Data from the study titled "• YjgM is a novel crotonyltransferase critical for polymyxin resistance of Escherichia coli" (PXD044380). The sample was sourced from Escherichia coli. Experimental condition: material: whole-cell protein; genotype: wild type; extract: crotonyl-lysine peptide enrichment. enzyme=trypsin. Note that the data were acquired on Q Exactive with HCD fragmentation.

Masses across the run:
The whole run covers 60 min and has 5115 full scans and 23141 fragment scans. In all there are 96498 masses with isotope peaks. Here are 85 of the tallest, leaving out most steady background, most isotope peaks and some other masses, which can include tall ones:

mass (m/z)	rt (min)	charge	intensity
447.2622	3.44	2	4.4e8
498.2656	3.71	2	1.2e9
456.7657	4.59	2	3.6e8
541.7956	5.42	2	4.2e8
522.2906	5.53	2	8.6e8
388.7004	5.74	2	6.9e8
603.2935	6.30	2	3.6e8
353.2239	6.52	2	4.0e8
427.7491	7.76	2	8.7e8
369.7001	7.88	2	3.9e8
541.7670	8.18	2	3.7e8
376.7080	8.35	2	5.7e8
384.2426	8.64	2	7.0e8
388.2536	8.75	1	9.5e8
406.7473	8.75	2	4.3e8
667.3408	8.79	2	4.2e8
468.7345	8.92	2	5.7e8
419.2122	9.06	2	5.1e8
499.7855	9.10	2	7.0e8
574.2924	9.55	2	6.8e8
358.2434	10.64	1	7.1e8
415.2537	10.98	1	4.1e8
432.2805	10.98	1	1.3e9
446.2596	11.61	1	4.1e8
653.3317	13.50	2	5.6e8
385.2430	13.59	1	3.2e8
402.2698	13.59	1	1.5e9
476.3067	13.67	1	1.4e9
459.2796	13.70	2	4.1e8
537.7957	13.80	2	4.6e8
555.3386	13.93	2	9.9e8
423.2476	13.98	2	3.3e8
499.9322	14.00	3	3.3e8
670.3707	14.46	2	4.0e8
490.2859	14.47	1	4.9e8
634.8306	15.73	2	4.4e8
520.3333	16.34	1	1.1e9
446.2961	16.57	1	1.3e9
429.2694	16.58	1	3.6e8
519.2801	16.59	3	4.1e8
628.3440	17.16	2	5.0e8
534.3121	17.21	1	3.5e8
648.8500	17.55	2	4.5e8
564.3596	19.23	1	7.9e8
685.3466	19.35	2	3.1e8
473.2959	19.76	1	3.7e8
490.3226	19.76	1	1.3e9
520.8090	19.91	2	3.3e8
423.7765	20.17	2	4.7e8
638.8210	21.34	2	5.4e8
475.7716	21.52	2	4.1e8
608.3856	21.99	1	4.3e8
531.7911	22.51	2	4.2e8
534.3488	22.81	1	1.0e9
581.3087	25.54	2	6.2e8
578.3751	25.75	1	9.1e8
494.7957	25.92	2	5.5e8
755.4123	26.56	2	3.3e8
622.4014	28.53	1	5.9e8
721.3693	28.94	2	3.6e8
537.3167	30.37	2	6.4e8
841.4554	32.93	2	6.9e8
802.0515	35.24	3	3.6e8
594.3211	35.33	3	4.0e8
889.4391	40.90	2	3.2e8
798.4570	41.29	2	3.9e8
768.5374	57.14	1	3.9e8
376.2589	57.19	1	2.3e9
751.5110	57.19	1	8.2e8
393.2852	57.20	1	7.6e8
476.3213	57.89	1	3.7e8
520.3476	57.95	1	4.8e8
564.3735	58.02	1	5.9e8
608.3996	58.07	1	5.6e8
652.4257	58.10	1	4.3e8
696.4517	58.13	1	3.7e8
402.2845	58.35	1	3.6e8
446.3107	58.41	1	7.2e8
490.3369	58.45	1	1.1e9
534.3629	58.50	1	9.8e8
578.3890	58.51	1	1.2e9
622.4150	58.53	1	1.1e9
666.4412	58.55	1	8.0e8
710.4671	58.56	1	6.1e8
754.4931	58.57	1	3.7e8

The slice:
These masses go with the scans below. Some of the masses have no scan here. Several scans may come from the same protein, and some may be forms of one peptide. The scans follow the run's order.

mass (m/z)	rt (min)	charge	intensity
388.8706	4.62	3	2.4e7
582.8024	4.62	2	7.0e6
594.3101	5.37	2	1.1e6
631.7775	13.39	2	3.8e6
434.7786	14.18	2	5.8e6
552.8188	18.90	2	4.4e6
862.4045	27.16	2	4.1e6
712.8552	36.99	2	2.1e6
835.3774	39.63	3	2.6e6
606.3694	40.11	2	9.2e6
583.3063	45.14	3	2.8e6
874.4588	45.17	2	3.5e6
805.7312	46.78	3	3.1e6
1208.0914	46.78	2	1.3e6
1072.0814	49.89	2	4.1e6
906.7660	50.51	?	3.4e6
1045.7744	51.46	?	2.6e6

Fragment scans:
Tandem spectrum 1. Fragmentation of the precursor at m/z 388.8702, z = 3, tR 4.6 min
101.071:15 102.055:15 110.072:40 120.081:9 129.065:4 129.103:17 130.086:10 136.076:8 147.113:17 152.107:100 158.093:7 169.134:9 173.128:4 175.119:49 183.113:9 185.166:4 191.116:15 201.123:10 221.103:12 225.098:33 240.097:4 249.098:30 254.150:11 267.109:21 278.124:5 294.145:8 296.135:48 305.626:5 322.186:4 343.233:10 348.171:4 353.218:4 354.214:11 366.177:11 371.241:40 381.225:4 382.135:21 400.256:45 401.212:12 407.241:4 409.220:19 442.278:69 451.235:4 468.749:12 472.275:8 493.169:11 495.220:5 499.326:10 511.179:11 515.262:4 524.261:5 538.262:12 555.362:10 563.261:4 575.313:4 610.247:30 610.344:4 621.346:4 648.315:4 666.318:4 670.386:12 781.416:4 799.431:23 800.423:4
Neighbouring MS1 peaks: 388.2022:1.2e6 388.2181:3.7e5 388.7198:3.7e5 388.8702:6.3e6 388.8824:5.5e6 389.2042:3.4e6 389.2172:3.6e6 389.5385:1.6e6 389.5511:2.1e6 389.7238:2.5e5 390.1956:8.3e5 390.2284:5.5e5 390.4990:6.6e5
Fragment annotation: 175.119 (y1+) | 371.241 (y2+) | 442.278 (y3+) | 555.362 (y4+) | 670.386 (y5+) | 799.431 (y6+) | 468.749 (y7++) | 366.177 (b3+) | 495.220 (b4+) | 610.247 (b5+) | 305.626 (b5++) | 158.093 (y1-NH3+) | 354.214 (y2-NH3+) | 781.416 (y6-H2O+) | 524.261 (y8-H2O++) | 348.171 (b3-H2O+) | 201.123 (a2+) | 382.135 (int. HED) | 511.179 (int. EHED) | 102.055 (E immonium) | 110.072 (H immonium)
Interpretation: VEHEDIAK(cr)R
Probability correct: 99%

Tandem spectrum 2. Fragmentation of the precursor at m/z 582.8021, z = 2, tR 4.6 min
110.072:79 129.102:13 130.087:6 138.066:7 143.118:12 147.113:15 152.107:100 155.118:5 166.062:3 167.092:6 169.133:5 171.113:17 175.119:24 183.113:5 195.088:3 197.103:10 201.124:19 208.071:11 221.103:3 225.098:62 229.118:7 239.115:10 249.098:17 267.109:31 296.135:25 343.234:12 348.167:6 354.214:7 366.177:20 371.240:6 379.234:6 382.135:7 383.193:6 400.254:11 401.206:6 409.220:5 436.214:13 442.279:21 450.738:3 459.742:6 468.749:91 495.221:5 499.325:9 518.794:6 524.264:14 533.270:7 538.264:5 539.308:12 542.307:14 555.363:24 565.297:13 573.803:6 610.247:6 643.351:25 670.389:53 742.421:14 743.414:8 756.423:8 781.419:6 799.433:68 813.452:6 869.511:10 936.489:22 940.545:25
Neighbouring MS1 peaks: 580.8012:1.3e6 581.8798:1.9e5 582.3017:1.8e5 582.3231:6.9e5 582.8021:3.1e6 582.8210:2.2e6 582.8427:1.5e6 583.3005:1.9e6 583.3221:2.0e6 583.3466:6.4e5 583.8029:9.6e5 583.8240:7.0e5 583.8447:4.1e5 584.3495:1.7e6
Same neutral mass as scan 1, in a different charge state and at about the same time. Shared peaks include that scan's b5+, y1+, y2+, y3+, y4+, y5+, y6+ and y7++.
Fragment annotation: 175.119 (y1+) | 371.240 (y2+) | 442.279 (y3+) | 555.363 (y4+) | 670.389 (y5+) | 799.433 (y6+) | 936.489 (y7+) | 468.749 (y7++) | 533.270 (y8++) | 229.118 (b2+) | 366.177 (b3+) | 495.221 (b4+) | 610.247 (b5+) | 354.214 (y2-NH3+) | 781.419 (y6-H2O+) | 459.742 (y7-H2O++) | 524.264 (y8-H2O++) | 348.167 (b3-H2O+) | 201.124 (a2+) | 573.803 (p-H2O++) | 239.115 (int. EH-CO) | 249.098 (int. EH-H2O) | 267.109 (int. EH) | 382.135 (int. HED) | 110.072 (H immonium)
Interpretation: VEHEDIAK(cr)R
Probability correct: 99%

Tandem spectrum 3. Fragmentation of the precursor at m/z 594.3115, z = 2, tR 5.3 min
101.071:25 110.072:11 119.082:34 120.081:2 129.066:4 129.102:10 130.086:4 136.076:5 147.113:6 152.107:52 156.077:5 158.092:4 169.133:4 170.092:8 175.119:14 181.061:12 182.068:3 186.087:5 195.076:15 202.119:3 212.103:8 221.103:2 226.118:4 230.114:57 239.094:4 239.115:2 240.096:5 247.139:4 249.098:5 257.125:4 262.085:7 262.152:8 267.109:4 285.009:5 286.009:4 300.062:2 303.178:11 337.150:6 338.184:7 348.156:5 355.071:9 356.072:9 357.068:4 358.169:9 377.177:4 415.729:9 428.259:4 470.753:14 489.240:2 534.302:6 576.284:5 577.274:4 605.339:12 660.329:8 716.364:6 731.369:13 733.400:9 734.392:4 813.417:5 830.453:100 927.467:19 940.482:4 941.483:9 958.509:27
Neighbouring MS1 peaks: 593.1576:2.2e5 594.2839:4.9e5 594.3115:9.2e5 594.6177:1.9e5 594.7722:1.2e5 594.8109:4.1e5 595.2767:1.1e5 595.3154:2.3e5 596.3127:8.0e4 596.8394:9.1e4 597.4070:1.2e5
Fragment annotation: 175.119 (y1+) | 338.184 (y2+) | 534.302 (y3+) | 605.339 (y4+) | 303.178 (y4++) | 733.400 (y5+) | 830.453 (y6+) | 415.729 (y6++) | 958.509 (y7+) | 230.114 (b2+) | 358.169 (b3+) | 158.092 (y1-NH3+) | 716.364 (y5-NH3+) | 813.417 (y6-NH3+) | 941.483 (y7-NH3+) | 212.103 (b2-H2O+) | 202.119 (a2+) | 226.118 (int. QP) | 257.125 (int. QQ) | 101.071 (Q immonium) | 136.076 (Y immonium)
Interpretation: TQQPQAK(cr)YR
Probability correct: 99%

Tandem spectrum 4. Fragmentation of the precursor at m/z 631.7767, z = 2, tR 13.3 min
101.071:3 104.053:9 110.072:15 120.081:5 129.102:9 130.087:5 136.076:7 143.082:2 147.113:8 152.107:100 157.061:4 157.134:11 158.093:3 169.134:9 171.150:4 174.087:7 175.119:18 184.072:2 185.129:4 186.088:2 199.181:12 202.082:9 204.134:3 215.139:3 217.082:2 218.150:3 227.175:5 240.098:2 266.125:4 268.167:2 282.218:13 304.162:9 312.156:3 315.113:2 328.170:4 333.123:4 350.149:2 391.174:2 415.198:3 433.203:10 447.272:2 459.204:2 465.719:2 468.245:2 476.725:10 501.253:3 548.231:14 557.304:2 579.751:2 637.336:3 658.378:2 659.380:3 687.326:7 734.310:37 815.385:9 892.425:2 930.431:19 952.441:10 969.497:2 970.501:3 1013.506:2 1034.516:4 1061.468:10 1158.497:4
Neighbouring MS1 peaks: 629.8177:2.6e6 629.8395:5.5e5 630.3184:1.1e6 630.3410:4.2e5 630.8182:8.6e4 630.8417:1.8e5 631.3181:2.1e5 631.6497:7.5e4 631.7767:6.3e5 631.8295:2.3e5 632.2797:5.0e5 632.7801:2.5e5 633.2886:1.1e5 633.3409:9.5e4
Fragment annotation: 175.119 (y1+) | 304.162 (y2+) | 433.203 (y3+) | 548.231 (y4+) | 734.310 (y5+) | 930.431 (y6+) | 465.719 (y6++) | 1061.468 (y7+) | 202.082 (b2+) | 333.123 (b3+) | 158.093 (y1-NH3+) | 415.198 (y3-H2O+) | 184.072 (b2-H2O+) | 315.113 (b3-H2O+) | 174.087 (a2+) | 104.053 (M immonium)
Interpretation: NSMK(cr)WDEER
Probability correct: 99%

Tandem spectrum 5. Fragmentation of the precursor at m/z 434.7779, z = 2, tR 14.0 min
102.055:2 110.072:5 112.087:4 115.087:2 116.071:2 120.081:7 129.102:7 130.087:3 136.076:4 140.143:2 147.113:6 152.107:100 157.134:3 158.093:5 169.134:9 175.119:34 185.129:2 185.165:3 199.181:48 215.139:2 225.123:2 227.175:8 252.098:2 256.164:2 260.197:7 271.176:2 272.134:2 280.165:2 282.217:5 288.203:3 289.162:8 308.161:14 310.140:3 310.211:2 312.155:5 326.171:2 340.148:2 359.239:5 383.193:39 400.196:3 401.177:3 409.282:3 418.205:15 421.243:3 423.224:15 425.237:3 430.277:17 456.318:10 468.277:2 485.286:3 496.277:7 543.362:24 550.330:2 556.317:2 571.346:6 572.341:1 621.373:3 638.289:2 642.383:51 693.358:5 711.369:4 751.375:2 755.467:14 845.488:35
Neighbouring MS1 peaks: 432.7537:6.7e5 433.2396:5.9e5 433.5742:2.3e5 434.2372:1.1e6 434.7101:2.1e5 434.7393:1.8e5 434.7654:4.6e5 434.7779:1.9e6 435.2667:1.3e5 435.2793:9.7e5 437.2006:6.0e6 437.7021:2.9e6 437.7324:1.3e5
Fragment annotation: 147.113 (y1+) | 260.197 (y2+) | 456.318 (y3+) | 571.346 (y4+) | 642.383 (y5+) | 755.467 (y6+) | 227.175 (b2+) | 129.102 (y1-H2O+) | 130.087 (y1-NH3+) | 199.181 (a2+) | 383.193 (int. ADK(cr)) | 425.237 (int. DK(cr)I) | 496.277 (int. IADK(cr))
Interpretation: IIADK(cr)IK
Probability correct: 99%

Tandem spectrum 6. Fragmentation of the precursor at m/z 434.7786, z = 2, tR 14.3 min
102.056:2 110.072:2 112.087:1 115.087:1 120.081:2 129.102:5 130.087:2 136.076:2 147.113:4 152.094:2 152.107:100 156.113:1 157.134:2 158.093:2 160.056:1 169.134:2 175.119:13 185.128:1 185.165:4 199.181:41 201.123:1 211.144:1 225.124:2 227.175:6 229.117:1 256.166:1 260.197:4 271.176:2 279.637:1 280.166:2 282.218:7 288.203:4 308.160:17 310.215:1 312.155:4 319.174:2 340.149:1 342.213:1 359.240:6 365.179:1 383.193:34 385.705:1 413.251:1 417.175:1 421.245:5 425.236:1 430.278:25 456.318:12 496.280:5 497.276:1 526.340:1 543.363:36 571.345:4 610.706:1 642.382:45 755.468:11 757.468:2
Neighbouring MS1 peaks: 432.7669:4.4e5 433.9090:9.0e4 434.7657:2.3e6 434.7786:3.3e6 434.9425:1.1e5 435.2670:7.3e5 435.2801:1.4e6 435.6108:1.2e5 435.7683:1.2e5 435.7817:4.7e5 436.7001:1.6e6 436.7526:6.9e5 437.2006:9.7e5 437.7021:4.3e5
The same precursor as scan 5 and at about the same time. Recurring here: that scan's b2+, y1+, y2+, y3+, y4+, y5+ and y6+.
Fragment annotation: 147.113 (y1+) | 260.197 (y2+) | 456.318 (y3+) | 571.345 (y4+) | 642.382 (y5+) | 755.468 (y6+) | 227.175 (b2+) | 129.102 (y1-H2O+) | 130.087 (y1-NH3+) | 199.181 (a2+) | 383.193 (int. ADK(cr)) | 496.280 (int. IADK(cr))
Interpretation: IIADK(cr)IK
Probability correct: 99%

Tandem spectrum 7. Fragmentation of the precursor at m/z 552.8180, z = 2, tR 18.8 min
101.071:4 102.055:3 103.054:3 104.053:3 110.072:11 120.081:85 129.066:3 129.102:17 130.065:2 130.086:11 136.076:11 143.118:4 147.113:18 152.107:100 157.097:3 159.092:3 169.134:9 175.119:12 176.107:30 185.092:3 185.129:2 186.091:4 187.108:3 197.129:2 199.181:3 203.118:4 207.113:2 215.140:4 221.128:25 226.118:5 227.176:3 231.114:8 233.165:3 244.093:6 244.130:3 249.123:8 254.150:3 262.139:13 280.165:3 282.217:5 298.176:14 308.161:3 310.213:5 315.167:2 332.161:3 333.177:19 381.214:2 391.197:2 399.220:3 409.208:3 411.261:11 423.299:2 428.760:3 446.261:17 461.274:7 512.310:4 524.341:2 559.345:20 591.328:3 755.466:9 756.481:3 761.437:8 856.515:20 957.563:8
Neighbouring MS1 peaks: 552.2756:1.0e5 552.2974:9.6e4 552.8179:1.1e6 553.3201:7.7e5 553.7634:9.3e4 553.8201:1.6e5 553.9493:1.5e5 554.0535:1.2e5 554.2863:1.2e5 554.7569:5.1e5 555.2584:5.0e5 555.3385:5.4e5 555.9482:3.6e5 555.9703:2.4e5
Fragment annotation: 147.113 (y1+) | 262.139 (y2+) | 333.177 (y3+) | 446.261 (y4+) | 559.345 (y5+) | 755.466 (y6+) | 856.515 (y7+) | 428.760 (y7++) | 957.563 (y8+) | 249.123 (b2+) | 129.102 (y1-H2O+) | 130.086 (y1-NH3+) | 244.130 (y2-H2O+) | 315.167 (y3-H2O+) | 231.114 (b2-H2O+) | 332.161 (b3-H2O+) | 221.128 (a2+) | 185.129 (int. IA) | 199.181 (int. II-CO) | 227.176 (int. II) | 280.165 (int. TK(cr)-H2O) | 282.217 (int. K(cr)I-CO) | 298.176 (int. TK(cr)) | 310.213 (int. K(cr)I) | 411.261 (int. TK(cr)I) | 423.299 (int. K(cr)II) | 512.310 (int. TTK(cr)I) | 524.341 (int. TK(cr)II) | 120.081 (F immonium)
Interpretation: FTTK(cr)IIADK
Probability correct: 99%

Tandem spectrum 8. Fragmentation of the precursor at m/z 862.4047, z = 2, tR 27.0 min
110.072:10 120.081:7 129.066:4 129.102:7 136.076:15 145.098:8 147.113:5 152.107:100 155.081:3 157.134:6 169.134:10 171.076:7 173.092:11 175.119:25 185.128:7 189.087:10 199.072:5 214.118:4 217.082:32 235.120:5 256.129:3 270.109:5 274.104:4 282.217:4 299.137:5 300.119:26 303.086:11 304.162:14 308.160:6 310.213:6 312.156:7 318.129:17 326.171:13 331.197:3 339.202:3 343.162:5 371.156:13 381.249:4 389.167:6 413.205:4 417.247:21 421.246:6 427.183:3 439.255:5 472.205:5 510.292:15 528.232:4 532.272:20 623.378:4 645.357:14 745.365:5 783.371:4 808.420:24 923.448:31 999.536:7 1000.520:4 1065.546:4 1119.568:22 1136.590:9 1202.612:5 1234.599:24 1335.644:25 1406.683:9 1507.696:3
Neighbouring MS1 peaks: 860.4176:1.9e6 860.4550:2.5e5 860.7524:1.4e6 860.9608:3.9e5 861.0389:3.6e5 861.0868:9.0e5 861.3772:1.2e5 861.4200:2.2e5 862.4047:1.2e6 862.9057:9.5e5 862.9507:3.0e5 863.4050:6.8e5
Fragment annotation: 175.119 (y1+) | 304.162 (y2+) | 417.247 (y3+) | 532.272 (y4+) | 645.357 (y5+) | 808.420 (y6+) | 923.448 (y7+) | 1119.568 (y8+) | 1234.599 (y9+) | 1335.644 (y10+) | 1406.683 (y11+) | 217.082 (b2+) | 318.129 (b3+) | 389.167 (b4+) | 745.365 (y12-H2O++) | 199.072 (b2-H2O+) | 300.119 (b3-H2O+) | 371.156 (b4-H2O+) | 472.205 (b5-H2O+) | 189.087 (a2+) | 145.098 (int. TA-CO) | 155.081 (int. TA-H2O) | 173.092 (int. TA) | 312.156 (int. DK(cr)) | 413.205 (int. TDK(cr)) | 427.183 (int. DK(cr)D) | 528.232 (int. TDK(cr)D) | 136.076 (Y immonium)
Interpretation: TDTATDK(cr)DYLDIER
Probability correct: 99%

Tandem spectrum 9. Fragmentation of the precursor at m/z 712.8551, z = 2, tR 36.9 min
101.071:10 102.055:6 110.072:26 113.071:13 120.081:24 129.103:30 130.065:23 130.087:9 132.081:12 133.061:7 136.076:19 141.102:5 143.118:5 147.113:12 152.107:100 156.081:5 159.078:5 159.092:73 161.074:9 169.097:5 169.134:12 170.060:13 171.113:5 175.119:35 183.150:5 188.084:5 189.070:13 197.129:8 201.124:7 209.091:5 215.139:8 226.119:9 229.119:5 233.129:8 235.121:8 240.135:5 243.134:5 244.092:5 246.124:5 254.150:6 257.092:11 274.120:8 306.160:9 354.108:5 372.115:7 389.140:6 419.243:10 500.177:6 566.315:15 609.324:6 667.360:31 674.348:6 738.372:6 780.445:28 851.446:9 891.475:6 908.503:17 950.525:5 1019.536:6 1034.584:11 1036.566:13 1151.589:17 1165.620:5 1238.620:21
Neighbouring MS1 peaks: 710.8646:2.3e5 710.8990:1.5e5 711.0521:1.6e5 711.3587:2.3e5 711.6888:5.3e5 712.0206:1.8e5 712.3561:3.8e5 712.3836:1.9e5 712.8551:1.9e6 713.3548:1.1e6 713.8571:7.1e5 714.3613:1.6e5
Fragment annotation: 175.119 (y1+) | 306.160 (y2+) | 419.243 (y3+) | 566.315 (y4+) | 667.360 (y5+) | 780.445 (y6+) | 908.503 (y7+) | 1036.566 (y8+) | 1151.589 (y9+) | 1238.620 (y10+) | 274.120 (b2+) | 891.475 (y7-NH3+) | 1019.536 (y8-NH3+) | 500.177 (b4-NH3+) | 246.124 (a2+) | 101.071 (Q immonium) | 120.081 (F immonium) | 159.092 (W immonium)
Interpretation: WSDQQLTFLMR
Probability correct: 99%

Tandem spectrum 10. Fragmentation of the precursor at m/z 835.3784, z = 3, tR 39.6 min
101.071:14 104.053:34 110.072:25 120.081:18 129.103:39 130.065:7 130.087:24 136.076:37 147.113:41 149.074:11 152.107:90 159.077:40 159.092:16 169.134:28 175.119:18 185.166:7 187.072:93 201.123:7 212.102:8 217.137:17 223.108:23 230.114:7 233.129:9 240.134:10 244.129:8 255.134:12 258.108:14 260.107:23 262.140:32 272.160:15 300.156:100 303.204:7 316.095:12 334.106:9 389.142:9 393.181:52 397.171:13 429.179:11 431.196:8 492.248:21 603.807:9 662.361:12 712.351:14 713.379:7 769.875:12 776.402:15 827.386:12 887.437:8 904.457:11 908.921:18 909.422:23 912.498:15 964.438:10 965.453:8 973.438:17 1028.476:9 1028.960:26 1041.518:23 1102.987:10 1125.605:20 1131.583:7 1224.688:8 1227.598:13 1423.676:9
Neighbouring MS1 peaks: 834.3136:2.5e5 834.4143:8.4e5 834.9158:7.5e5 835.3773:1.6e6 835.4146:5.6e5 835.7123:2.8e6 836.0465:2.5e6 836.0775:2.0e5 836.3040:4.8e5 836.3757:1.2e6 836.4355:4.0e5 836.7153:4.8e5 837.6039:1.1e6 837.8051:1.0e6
Fragment annotation: 147.113 (y1+) | 262.140 (y2+) | 393.181 (y3+) | 492.248 (y4+) | 662.361 (y6+) | 776.402 (y7+) | 904.457 (y8+) | 1041.518 (y9+) | 1227.598 (y10+) | 769.875 (y12++) | 827.386 (y13++) | 908.921 (y14++) | 973.438 (y15++) | 1102.987 (y17++) | 187.072 (b2+) | 300.156 (b3+) | 431.196 (b4+) | 129.103 (y1-H2O+) | 130.087 (y1-NH3+) | 244.129 (y2-H2O+) | 887.437 (y8-NH3+) | 964.438 (y15-H2O++) | 1028.476 (y16-H2O++) | 1028.960 (y16-NH3++) | 159.077 (a2+) | 272.160 (a3+) | 230.114 (int. QE-CO) | 258.108 (int. QE) | 260.107 (int. MQ) | 101.071 (Q immonium) | 104.053 (M immonium) | 110.072 (H immonium) | 136.076 (Y immonium) | 159.092 (W immonium) | 909.422 (y14++ M+1)
Interpretation: DALMQEYDDK(cr)WHQNGLVMDK
Probability correct: 99%

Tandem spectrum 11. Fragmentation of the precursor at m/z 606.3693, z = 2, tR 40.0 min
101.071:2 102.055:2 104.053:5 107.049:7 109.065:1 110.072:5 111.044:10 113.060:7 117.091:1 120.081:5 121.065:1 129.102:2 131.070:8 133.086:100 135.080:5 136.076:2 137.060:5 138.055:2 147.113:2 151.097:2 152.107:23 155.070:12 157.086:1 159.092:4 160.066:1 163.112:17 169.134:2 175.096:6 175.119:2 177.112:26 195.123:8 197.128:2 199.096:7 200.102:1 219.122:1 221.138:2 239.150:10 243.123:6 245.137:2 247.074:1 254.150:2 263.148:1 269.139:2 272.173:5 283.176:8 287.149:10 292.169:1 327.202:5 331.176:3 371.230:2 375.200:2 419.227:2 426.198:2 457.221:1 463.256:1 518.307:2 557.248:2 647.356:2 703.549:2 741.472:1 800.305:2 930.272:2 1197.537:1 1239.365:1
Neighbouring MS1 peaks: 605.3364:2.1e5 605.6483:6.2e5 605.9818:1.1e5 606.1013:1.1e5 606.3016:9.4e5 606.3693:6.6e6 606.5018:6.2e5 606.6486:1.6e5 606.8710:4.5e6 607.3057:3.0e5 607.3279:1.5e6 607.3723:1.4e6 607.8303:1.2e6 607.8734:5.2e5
Fragment annotation: no assignments
Interpretation: no reliable match

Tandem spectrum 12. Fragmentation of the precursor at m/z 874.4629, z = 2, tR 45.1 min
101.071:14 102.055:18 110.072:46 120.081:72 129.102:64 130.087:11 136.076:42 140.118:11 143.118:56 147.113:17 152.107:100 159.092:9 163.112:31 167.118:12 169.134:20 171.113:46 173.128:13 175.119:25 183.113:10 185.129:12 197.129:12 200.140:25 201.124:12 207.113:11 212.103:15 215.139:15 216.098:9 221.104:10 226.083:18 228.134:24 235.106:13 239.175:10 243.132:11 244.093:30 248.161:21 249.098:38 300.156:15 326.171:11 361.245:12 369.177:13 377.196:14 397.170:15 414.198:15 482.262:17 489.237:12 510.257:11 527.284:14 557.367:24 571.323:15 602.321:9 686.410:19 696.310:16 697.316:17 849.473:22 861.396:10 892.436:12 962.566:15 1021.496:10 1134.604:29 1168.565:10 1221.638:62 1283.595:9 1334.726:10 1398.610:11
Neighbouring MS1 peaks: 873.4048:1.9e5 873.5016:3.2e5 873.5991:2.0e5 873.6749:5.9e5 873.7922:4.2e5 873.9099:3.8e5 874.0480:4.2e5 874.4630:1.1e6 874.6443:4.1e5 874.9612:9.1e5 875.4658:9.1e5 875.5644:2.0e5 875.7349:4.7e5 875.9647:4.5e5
Fragment annotation: 147.113 (y1+) | 248.161 (y2+) | 361.245 (y3+) | 557.367 (y4+) | 686.410 (y5+) | 849.473 (y6+) | 962.566 (y7+) | 1134.604 (y9+) | 1221.638 (y10+) | 1334.726 (y11+) | 171.113 (b2+) | 300.156 (b3+) | 414.198 (b4+) | 527.284 (b5+) | 129.102 (y1-H2O+) | 130.087 (y1-NH3+) | 602.321 (y10-H2O++) | 397.170 (b4-NH3+) | 510.257 (b5-NH3+) | 143.118 (a2+) | 489.237 (int. YEK(cr)) | 102.055 (E immonium) | 136.076 (Y immonium)
Interpretation: GLENLSGDLYEK(cr)ITK
Probability correct: 99%

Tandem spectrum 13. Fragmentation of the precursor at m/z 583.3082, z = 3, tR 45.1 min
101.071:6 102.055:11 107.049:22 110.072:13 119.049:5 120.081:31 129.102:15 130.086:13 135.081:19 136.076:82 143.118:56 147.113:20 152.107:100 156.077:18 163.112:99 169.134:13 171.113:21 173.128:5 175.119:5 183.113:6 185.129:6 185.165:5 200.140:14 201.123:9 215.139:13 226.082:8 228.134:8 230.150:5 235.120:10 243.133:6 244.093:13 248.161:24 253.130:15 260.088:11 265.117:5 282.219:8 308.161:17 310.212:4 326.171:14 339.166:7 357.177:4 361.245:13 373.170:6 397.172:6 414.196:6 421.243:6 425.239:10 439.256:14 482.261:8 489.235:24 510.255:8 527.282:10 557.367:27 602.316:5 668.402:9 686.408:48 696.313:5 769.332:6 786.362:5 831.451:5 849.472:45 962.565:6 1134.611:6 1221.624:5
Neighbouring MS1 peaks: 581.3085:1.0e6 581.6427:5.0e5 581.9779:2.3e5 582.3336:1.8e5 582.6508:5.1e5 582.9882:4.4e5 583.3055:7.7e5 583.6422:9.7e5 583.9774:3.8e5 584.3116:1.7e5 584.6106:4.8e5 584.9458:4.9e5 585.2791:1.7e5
The same neutral mass as scan 12, in a different charge state and at about the same time. Recurring here: scan 12's y1+, y2+, y3+, y4+, y5+, y6+, y7+ and y9+.
Fragment annotation: 147.113 (y1+) | 248.161 (y2+) | 361.245 (y3+) | 557.367 (y4+) | 686.408 (y5+) | 849.472 (y6+) | 425.239 (y6++) | 962.565 (y7+) | 1134.611 (y9+) | 171.113 (b2+) | 414.196 (b4+) | 527.282 (b5+) | 786.362 (b8+) | 129.102 (y1-H2O+) | 130.086 (y1-NH3+) | 230.150 (y2-H2O+) | 668.402 (y5-H2O+) | 602.316 (y10-H2O++) | 397.172 (b4-NH3+) | 510.255 (b5-NH3+) | 769.332 (b8-NH3+) | 143.118 (a2+) | 173.128 (int. LS-CO) | 183.113 (int. LS-H2O) | 200.140 (int. NL-CO) | 201.123 (int. LS) | 215.139 (int. IT) | 226.082 (int. EN-H2O) | 228.134 (int. NL) | 243.133 (int. LE) | 244.093 (int. EN) | 260.088 (int. SGD) | 282.219 (int. K(cr)I-CO) | 308.161 (int. EK(cr)-H2O) | 310.212 (int. K(cr)I) | 326.171 (int. EK(cr)) | 339.166 (int. LEN-H2O) | 357.177 (int. LEN) | 373.170 (int. LSGD) | 421.243 (int. EK(cr)I-H2O) | 439.256 (int. EK(cr)I) | 489.235 (int. YEK(cr)) | 102.055 (E immonium) | 136.076 (Y immonium)
Interpretation: GLENLSGDLYEK(cr)ITK
Probability correct: 99%

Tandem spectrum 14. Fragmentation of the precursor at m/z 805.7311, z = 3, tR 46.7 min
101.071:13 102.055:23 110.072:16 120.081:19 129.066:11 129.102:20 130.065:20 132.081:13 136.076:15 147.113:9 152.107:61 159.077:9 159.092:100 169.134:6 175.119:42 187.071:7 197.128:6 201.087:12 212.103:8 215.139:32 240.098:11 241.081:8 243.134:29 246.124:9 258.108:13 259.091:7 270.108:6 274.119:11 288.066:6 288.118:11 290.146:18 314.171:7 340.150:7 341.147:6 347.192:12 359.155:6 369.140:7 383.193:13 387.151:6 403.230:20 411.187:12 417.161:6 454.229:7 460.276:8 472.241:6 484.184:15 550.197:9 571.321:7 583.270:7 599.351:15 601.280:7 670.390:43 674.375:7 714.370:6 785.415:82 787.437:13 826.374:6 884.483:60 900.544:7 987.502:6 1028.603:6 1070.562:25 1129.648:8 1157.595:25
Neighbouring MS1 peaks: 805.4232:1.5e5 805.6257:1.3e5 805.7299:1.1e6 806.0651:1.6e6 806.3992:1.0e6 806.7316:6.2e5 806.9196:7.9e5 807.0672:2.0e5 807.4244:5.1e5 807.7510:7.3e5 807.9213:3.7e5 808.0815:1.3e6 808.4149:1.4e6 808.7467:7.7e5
Fragment annotation: 175.119 (y1+) | 290.146 (y2+) | 403.230 (y3+) | 599.351 (y4+) | 670.390 (y5+) | 785.415 (y6+) | 884.483 (y7+) | 1070.562 (y8+) | 1157.595 (y9+) | 243.134 (b2+) | 314.171 (b3+) | 601.280 (b6+) | 714.370 (b7+) | 583.270 (b6-H2O+) | 215.139 (a2+) | 129.066 (int. AG) | 159.077 (int. SA) | 187.071 (int. GE) | 201.087 (int. EA) | 240.098 (int. EQ-H2O) | 241.081 (int. EE-H2O) | 246.124 (int. SW-CO) | 258.108 (int. EQ) | 259.091 (int. EE) | 270.108 (int. GET-H2O) | 274.119 (int. SW) | 288.118 (int. GET) | 359.155 (int. AGET) | 369.140 (int. EEQ-H2O) | 383.193 (int. DAK(cr)) | 387.151 (int. EEQ) | 417.161 (int. SAEE) | 101.071 (Q immonium) | 102.055 (E immonium) | 159.092 (W immonium)
Interpretation: LEAGETLSAEEQSWVDAK(cr)LDR
Probability correct: 95%

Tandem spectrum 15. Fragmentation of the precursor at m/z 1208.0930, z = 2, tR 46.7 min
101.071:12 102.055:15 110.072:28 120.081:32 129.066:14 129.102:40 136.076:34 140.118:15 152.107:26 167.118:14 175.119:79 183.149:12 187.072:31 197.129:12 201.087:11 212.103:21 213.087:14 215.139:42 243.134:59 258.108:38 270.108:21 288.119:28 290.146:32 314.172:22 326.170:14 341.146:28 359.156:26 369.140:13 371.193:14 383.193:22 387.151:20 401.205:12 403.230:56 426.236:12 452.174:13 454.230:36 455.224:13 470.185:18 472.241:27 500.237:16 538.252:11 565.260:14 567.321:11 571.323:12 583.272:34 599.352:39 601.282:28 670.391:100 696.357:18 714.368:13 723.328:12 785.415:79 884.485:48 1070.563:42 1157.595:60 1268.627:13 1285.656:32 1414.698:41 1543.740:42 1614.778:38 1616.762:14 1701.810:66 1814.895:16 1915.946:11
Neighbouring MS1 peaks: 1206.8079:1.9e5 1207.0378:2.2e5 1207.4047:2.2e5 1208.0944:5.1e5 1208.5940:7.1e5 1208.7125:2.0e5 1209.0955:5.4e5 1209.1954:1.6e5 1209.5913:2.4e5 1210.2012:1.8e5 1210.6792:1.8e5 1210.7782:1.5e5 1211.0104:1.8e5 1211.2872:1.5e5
The same neutral mass as scan 14, in a different charge state and at about the same time. The peaks in common include scan 14's y2+, y3+, y4+, y5+, y6+, y7+, y8+ and y9+.
Fragment annotation: 175.119 (y1+) | 290.146 (y2+) | 403.230 (y3+) | 599.352 (y4+) | 670.391 (y5+) | 785.415 (y6+) | 884.485 (y7+) | 1070.563 (y8+) | 1157.595 (y9+) | 1285.656 (y10+) | 1414.698 (y11+) | 1543.740 (y12+) | 1614.778 (y13+) | 1701.810 (y14+) | 1814.895 (y15+) | 1915.946 (y16+) | 243.134 (b2+) | 314.172 (b3+) | 371.193 (b4+) | 500.237 (b5+) | 601.282 (b6+) | 714.368 (b7+) | 1268.627 (y10-NH3+) | 583.272 (b6-H2O+) | 696.357 (b7-H2O+) | 215.139 (a2+) | 472.241 (a5+) | 129.066 (int. AG) | 187.072 (int. GE) | 201.087 (int. EA) | 258.108 (int. EQ) | 270.108 (int. GET-H2O) | 288.119 (int. GET) | 359.156 (int. AGET) | 369.140 (int. EEQ-H2O) | 383.193 (int. DAK(cr)) | 387.151 (int. EEQ) | 401.205 (int. GETL) | 101.071 (Q immonium) | 102.055 (E immonium)
Interpretation: LEAGETLSAEEQSWVDAK(cr)LDR
Probability correct: 99%

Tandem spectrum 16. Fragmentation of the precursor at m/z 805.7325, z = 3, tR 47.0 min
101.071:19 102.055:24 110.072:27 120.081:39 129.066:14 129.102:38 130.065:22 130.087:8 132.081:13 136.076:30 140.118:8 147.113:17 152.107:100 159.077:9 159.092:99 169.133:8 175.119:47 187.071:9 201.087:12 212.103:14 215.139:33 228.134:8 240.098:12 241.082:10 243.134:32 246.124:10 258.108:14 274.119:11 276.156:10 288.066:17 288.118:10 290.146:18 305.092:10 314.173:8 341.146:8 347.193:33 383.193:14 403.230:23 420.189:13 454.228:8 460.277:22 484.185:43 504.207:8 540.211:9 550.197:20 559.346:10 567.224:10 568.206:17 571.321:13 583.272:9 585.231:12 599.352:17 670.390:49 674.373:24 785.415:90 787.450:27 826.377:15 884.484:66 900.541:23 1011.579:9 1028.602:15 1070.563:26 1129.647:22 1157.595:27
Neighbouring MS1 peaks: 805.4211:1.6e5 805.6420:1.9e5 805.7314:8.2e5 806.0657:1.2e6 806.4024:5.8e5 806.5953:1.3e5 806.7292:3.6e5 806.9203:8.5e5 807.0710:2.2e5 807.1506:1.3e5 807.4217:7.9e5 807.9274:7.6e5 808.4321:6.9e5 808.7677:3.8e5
The same precursor as scan 14 and at about the same time. Shared peaks include that scan's y2+, y3+, y4+, y5+, y6+, y7+, y8+ and y9+.
Fragment annotation: 175.119 (y1+) | 290.146 (y2+) | 403.230 (y3+) | 599.352 (y4+) | 670.390 (y5+) | 785.415 (y6+) | 884.484 (y7+) | 1070.563 (y8+) | 1157.595 (y9+) | 243.134 (b2+) | 314.173 (b3+) | 583.272 (b6-H2O+) | 215.139 (a2+) | 240.098 (int. EAG-H2O) | 258.108 (int. EAG) | 288.118 (int. GET) | 383.193 (int. DAK(cr)) | 101.071 (Q immonium) | 102.055 (E immonium) | 159.092 (W immonium)
Interpretation: LEAGETLSAEEQSWVDAK(cr)LDR
Probability correct: 90%

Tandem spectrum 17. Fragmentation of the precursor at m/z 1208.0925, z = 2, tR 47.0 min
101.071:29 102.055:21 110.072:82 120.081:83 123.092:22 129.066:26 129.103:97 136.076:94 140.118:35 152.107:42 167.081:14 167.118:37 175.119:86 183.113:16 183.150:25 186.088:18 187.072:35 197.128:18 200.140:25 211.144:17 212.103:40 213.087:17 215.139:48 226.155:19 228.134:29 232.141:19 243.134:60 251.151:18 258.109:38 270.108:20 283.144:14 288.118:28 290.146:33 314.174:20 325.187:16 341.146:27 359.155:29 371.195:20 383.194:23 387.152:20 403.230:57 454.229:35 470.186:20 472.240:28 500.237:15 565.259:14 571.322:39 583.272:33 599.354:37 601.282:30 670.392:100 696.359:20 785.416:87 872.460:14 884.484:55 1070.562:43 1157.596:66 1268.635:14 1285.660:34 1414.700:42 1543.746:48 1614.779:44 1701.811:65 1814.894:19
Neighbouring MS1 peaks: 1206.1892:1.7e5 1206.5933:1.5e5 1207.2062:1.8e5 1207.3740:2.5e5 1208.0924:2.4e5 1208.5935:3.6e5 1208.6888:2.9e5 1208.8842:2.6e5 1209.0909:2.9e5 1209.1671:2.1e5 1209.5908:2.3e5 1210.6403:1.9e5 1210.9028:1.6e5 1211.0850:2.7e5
Same precursor as scan 15 and at about the same time. Shared peaks include that scan's y8+, y9+, y10+, y11+, y12+, y13+, y14+ and y15+.
Fragment annotation: 175.119 (y1+) | 290.146 (y2+) | 403.230 (y3+) | 599.354 (y4+) | 670.392 (y5+) | 785.416 (y6+) | 884.484 (y7+) | 1070.562 (y8+) | 1157.596 (y9+) | 1285.660 (y10+) | 1414.700 (y11+) | 1543.746 (y12+) | 1614.779 (y13+) | 1701.811 (y14+) | 1814.894 (y15+) | 243.134 (b2+) | 314.174 (b3+) | 371.195 (b4+) | 500.237 (b5+) | 601.282 (b6+) | 1268.635 (y10-NH3+) | 583.272 (b6-H2O+) | 696.359 (b7-H2O+) | 215.139 (a2+) | 472.240 (a5+) | 129.066 (int. AG) | 187.072 (int. GE) | 258.109 (int. EQ) | 270.108 (int. GET-H2O) | 288.118 (int. GET) | 359.155 (int. AGET) | 383.194 (int. DAK(cr)) | 387.152 (int. EEQ) | 101.071 (Q immonium) | 102.055 (E immonium)
Interpretation: LEAGETLSAEEQSWVDAK(cr)LDR
Probability correct: 99%

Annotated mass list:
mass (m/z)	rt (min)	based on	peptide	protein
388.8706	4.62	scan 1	VEHEDIAK(cr)R	pepN
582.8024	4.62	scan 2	VEHEDIAK(cr)R	pepN
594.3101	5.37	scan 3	TQQPQAK(cr)YR	pepN
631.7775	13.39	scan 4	NSMK(cr)WDEER	pepN
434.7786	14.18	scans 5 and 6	IIADK(cr)IK	pepN
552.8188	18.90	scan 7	FTTK(cr)IIADK	pepN
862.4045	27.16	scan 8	TDTATDK(cr)DYLDIER	pepN
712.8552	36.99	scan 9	WSDQQLTFLMR	pepN
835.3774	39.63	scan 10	DALMQEYDDK(cr)WHQNGLVMDK	pepN
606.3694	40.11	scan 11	unknown	-
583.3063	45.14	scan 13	GLENLSGDLYEK(cr)ITK	pepN
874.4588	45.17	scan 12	GLENLSGDLYEK(cr)ITK	pepN
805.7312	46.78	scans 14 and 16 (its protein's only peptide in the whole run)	LEAGETLSAEEQSWVDAK(cr)LDR	yihI (rests on one peptide)
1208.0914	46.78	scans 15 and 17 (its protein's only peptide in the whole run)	LEAGETLSAEEQSWVDAK(cr)LDR	yihI (rests on one peptide)
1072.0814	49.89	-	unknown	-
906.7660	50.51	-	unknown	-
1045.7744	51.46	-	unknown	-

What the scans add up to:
- Scans 1, 2, 3, 4, 5, 6, 7, 8, 9, 10, 12 and 13: 9 peptides of Aminopeptidase N (pepN, P04825). These scans cover residues 2-10, 141-151, 232-240, 280-293, 546-556, 670-678, 729-748 and 853-867 of its 870 residues.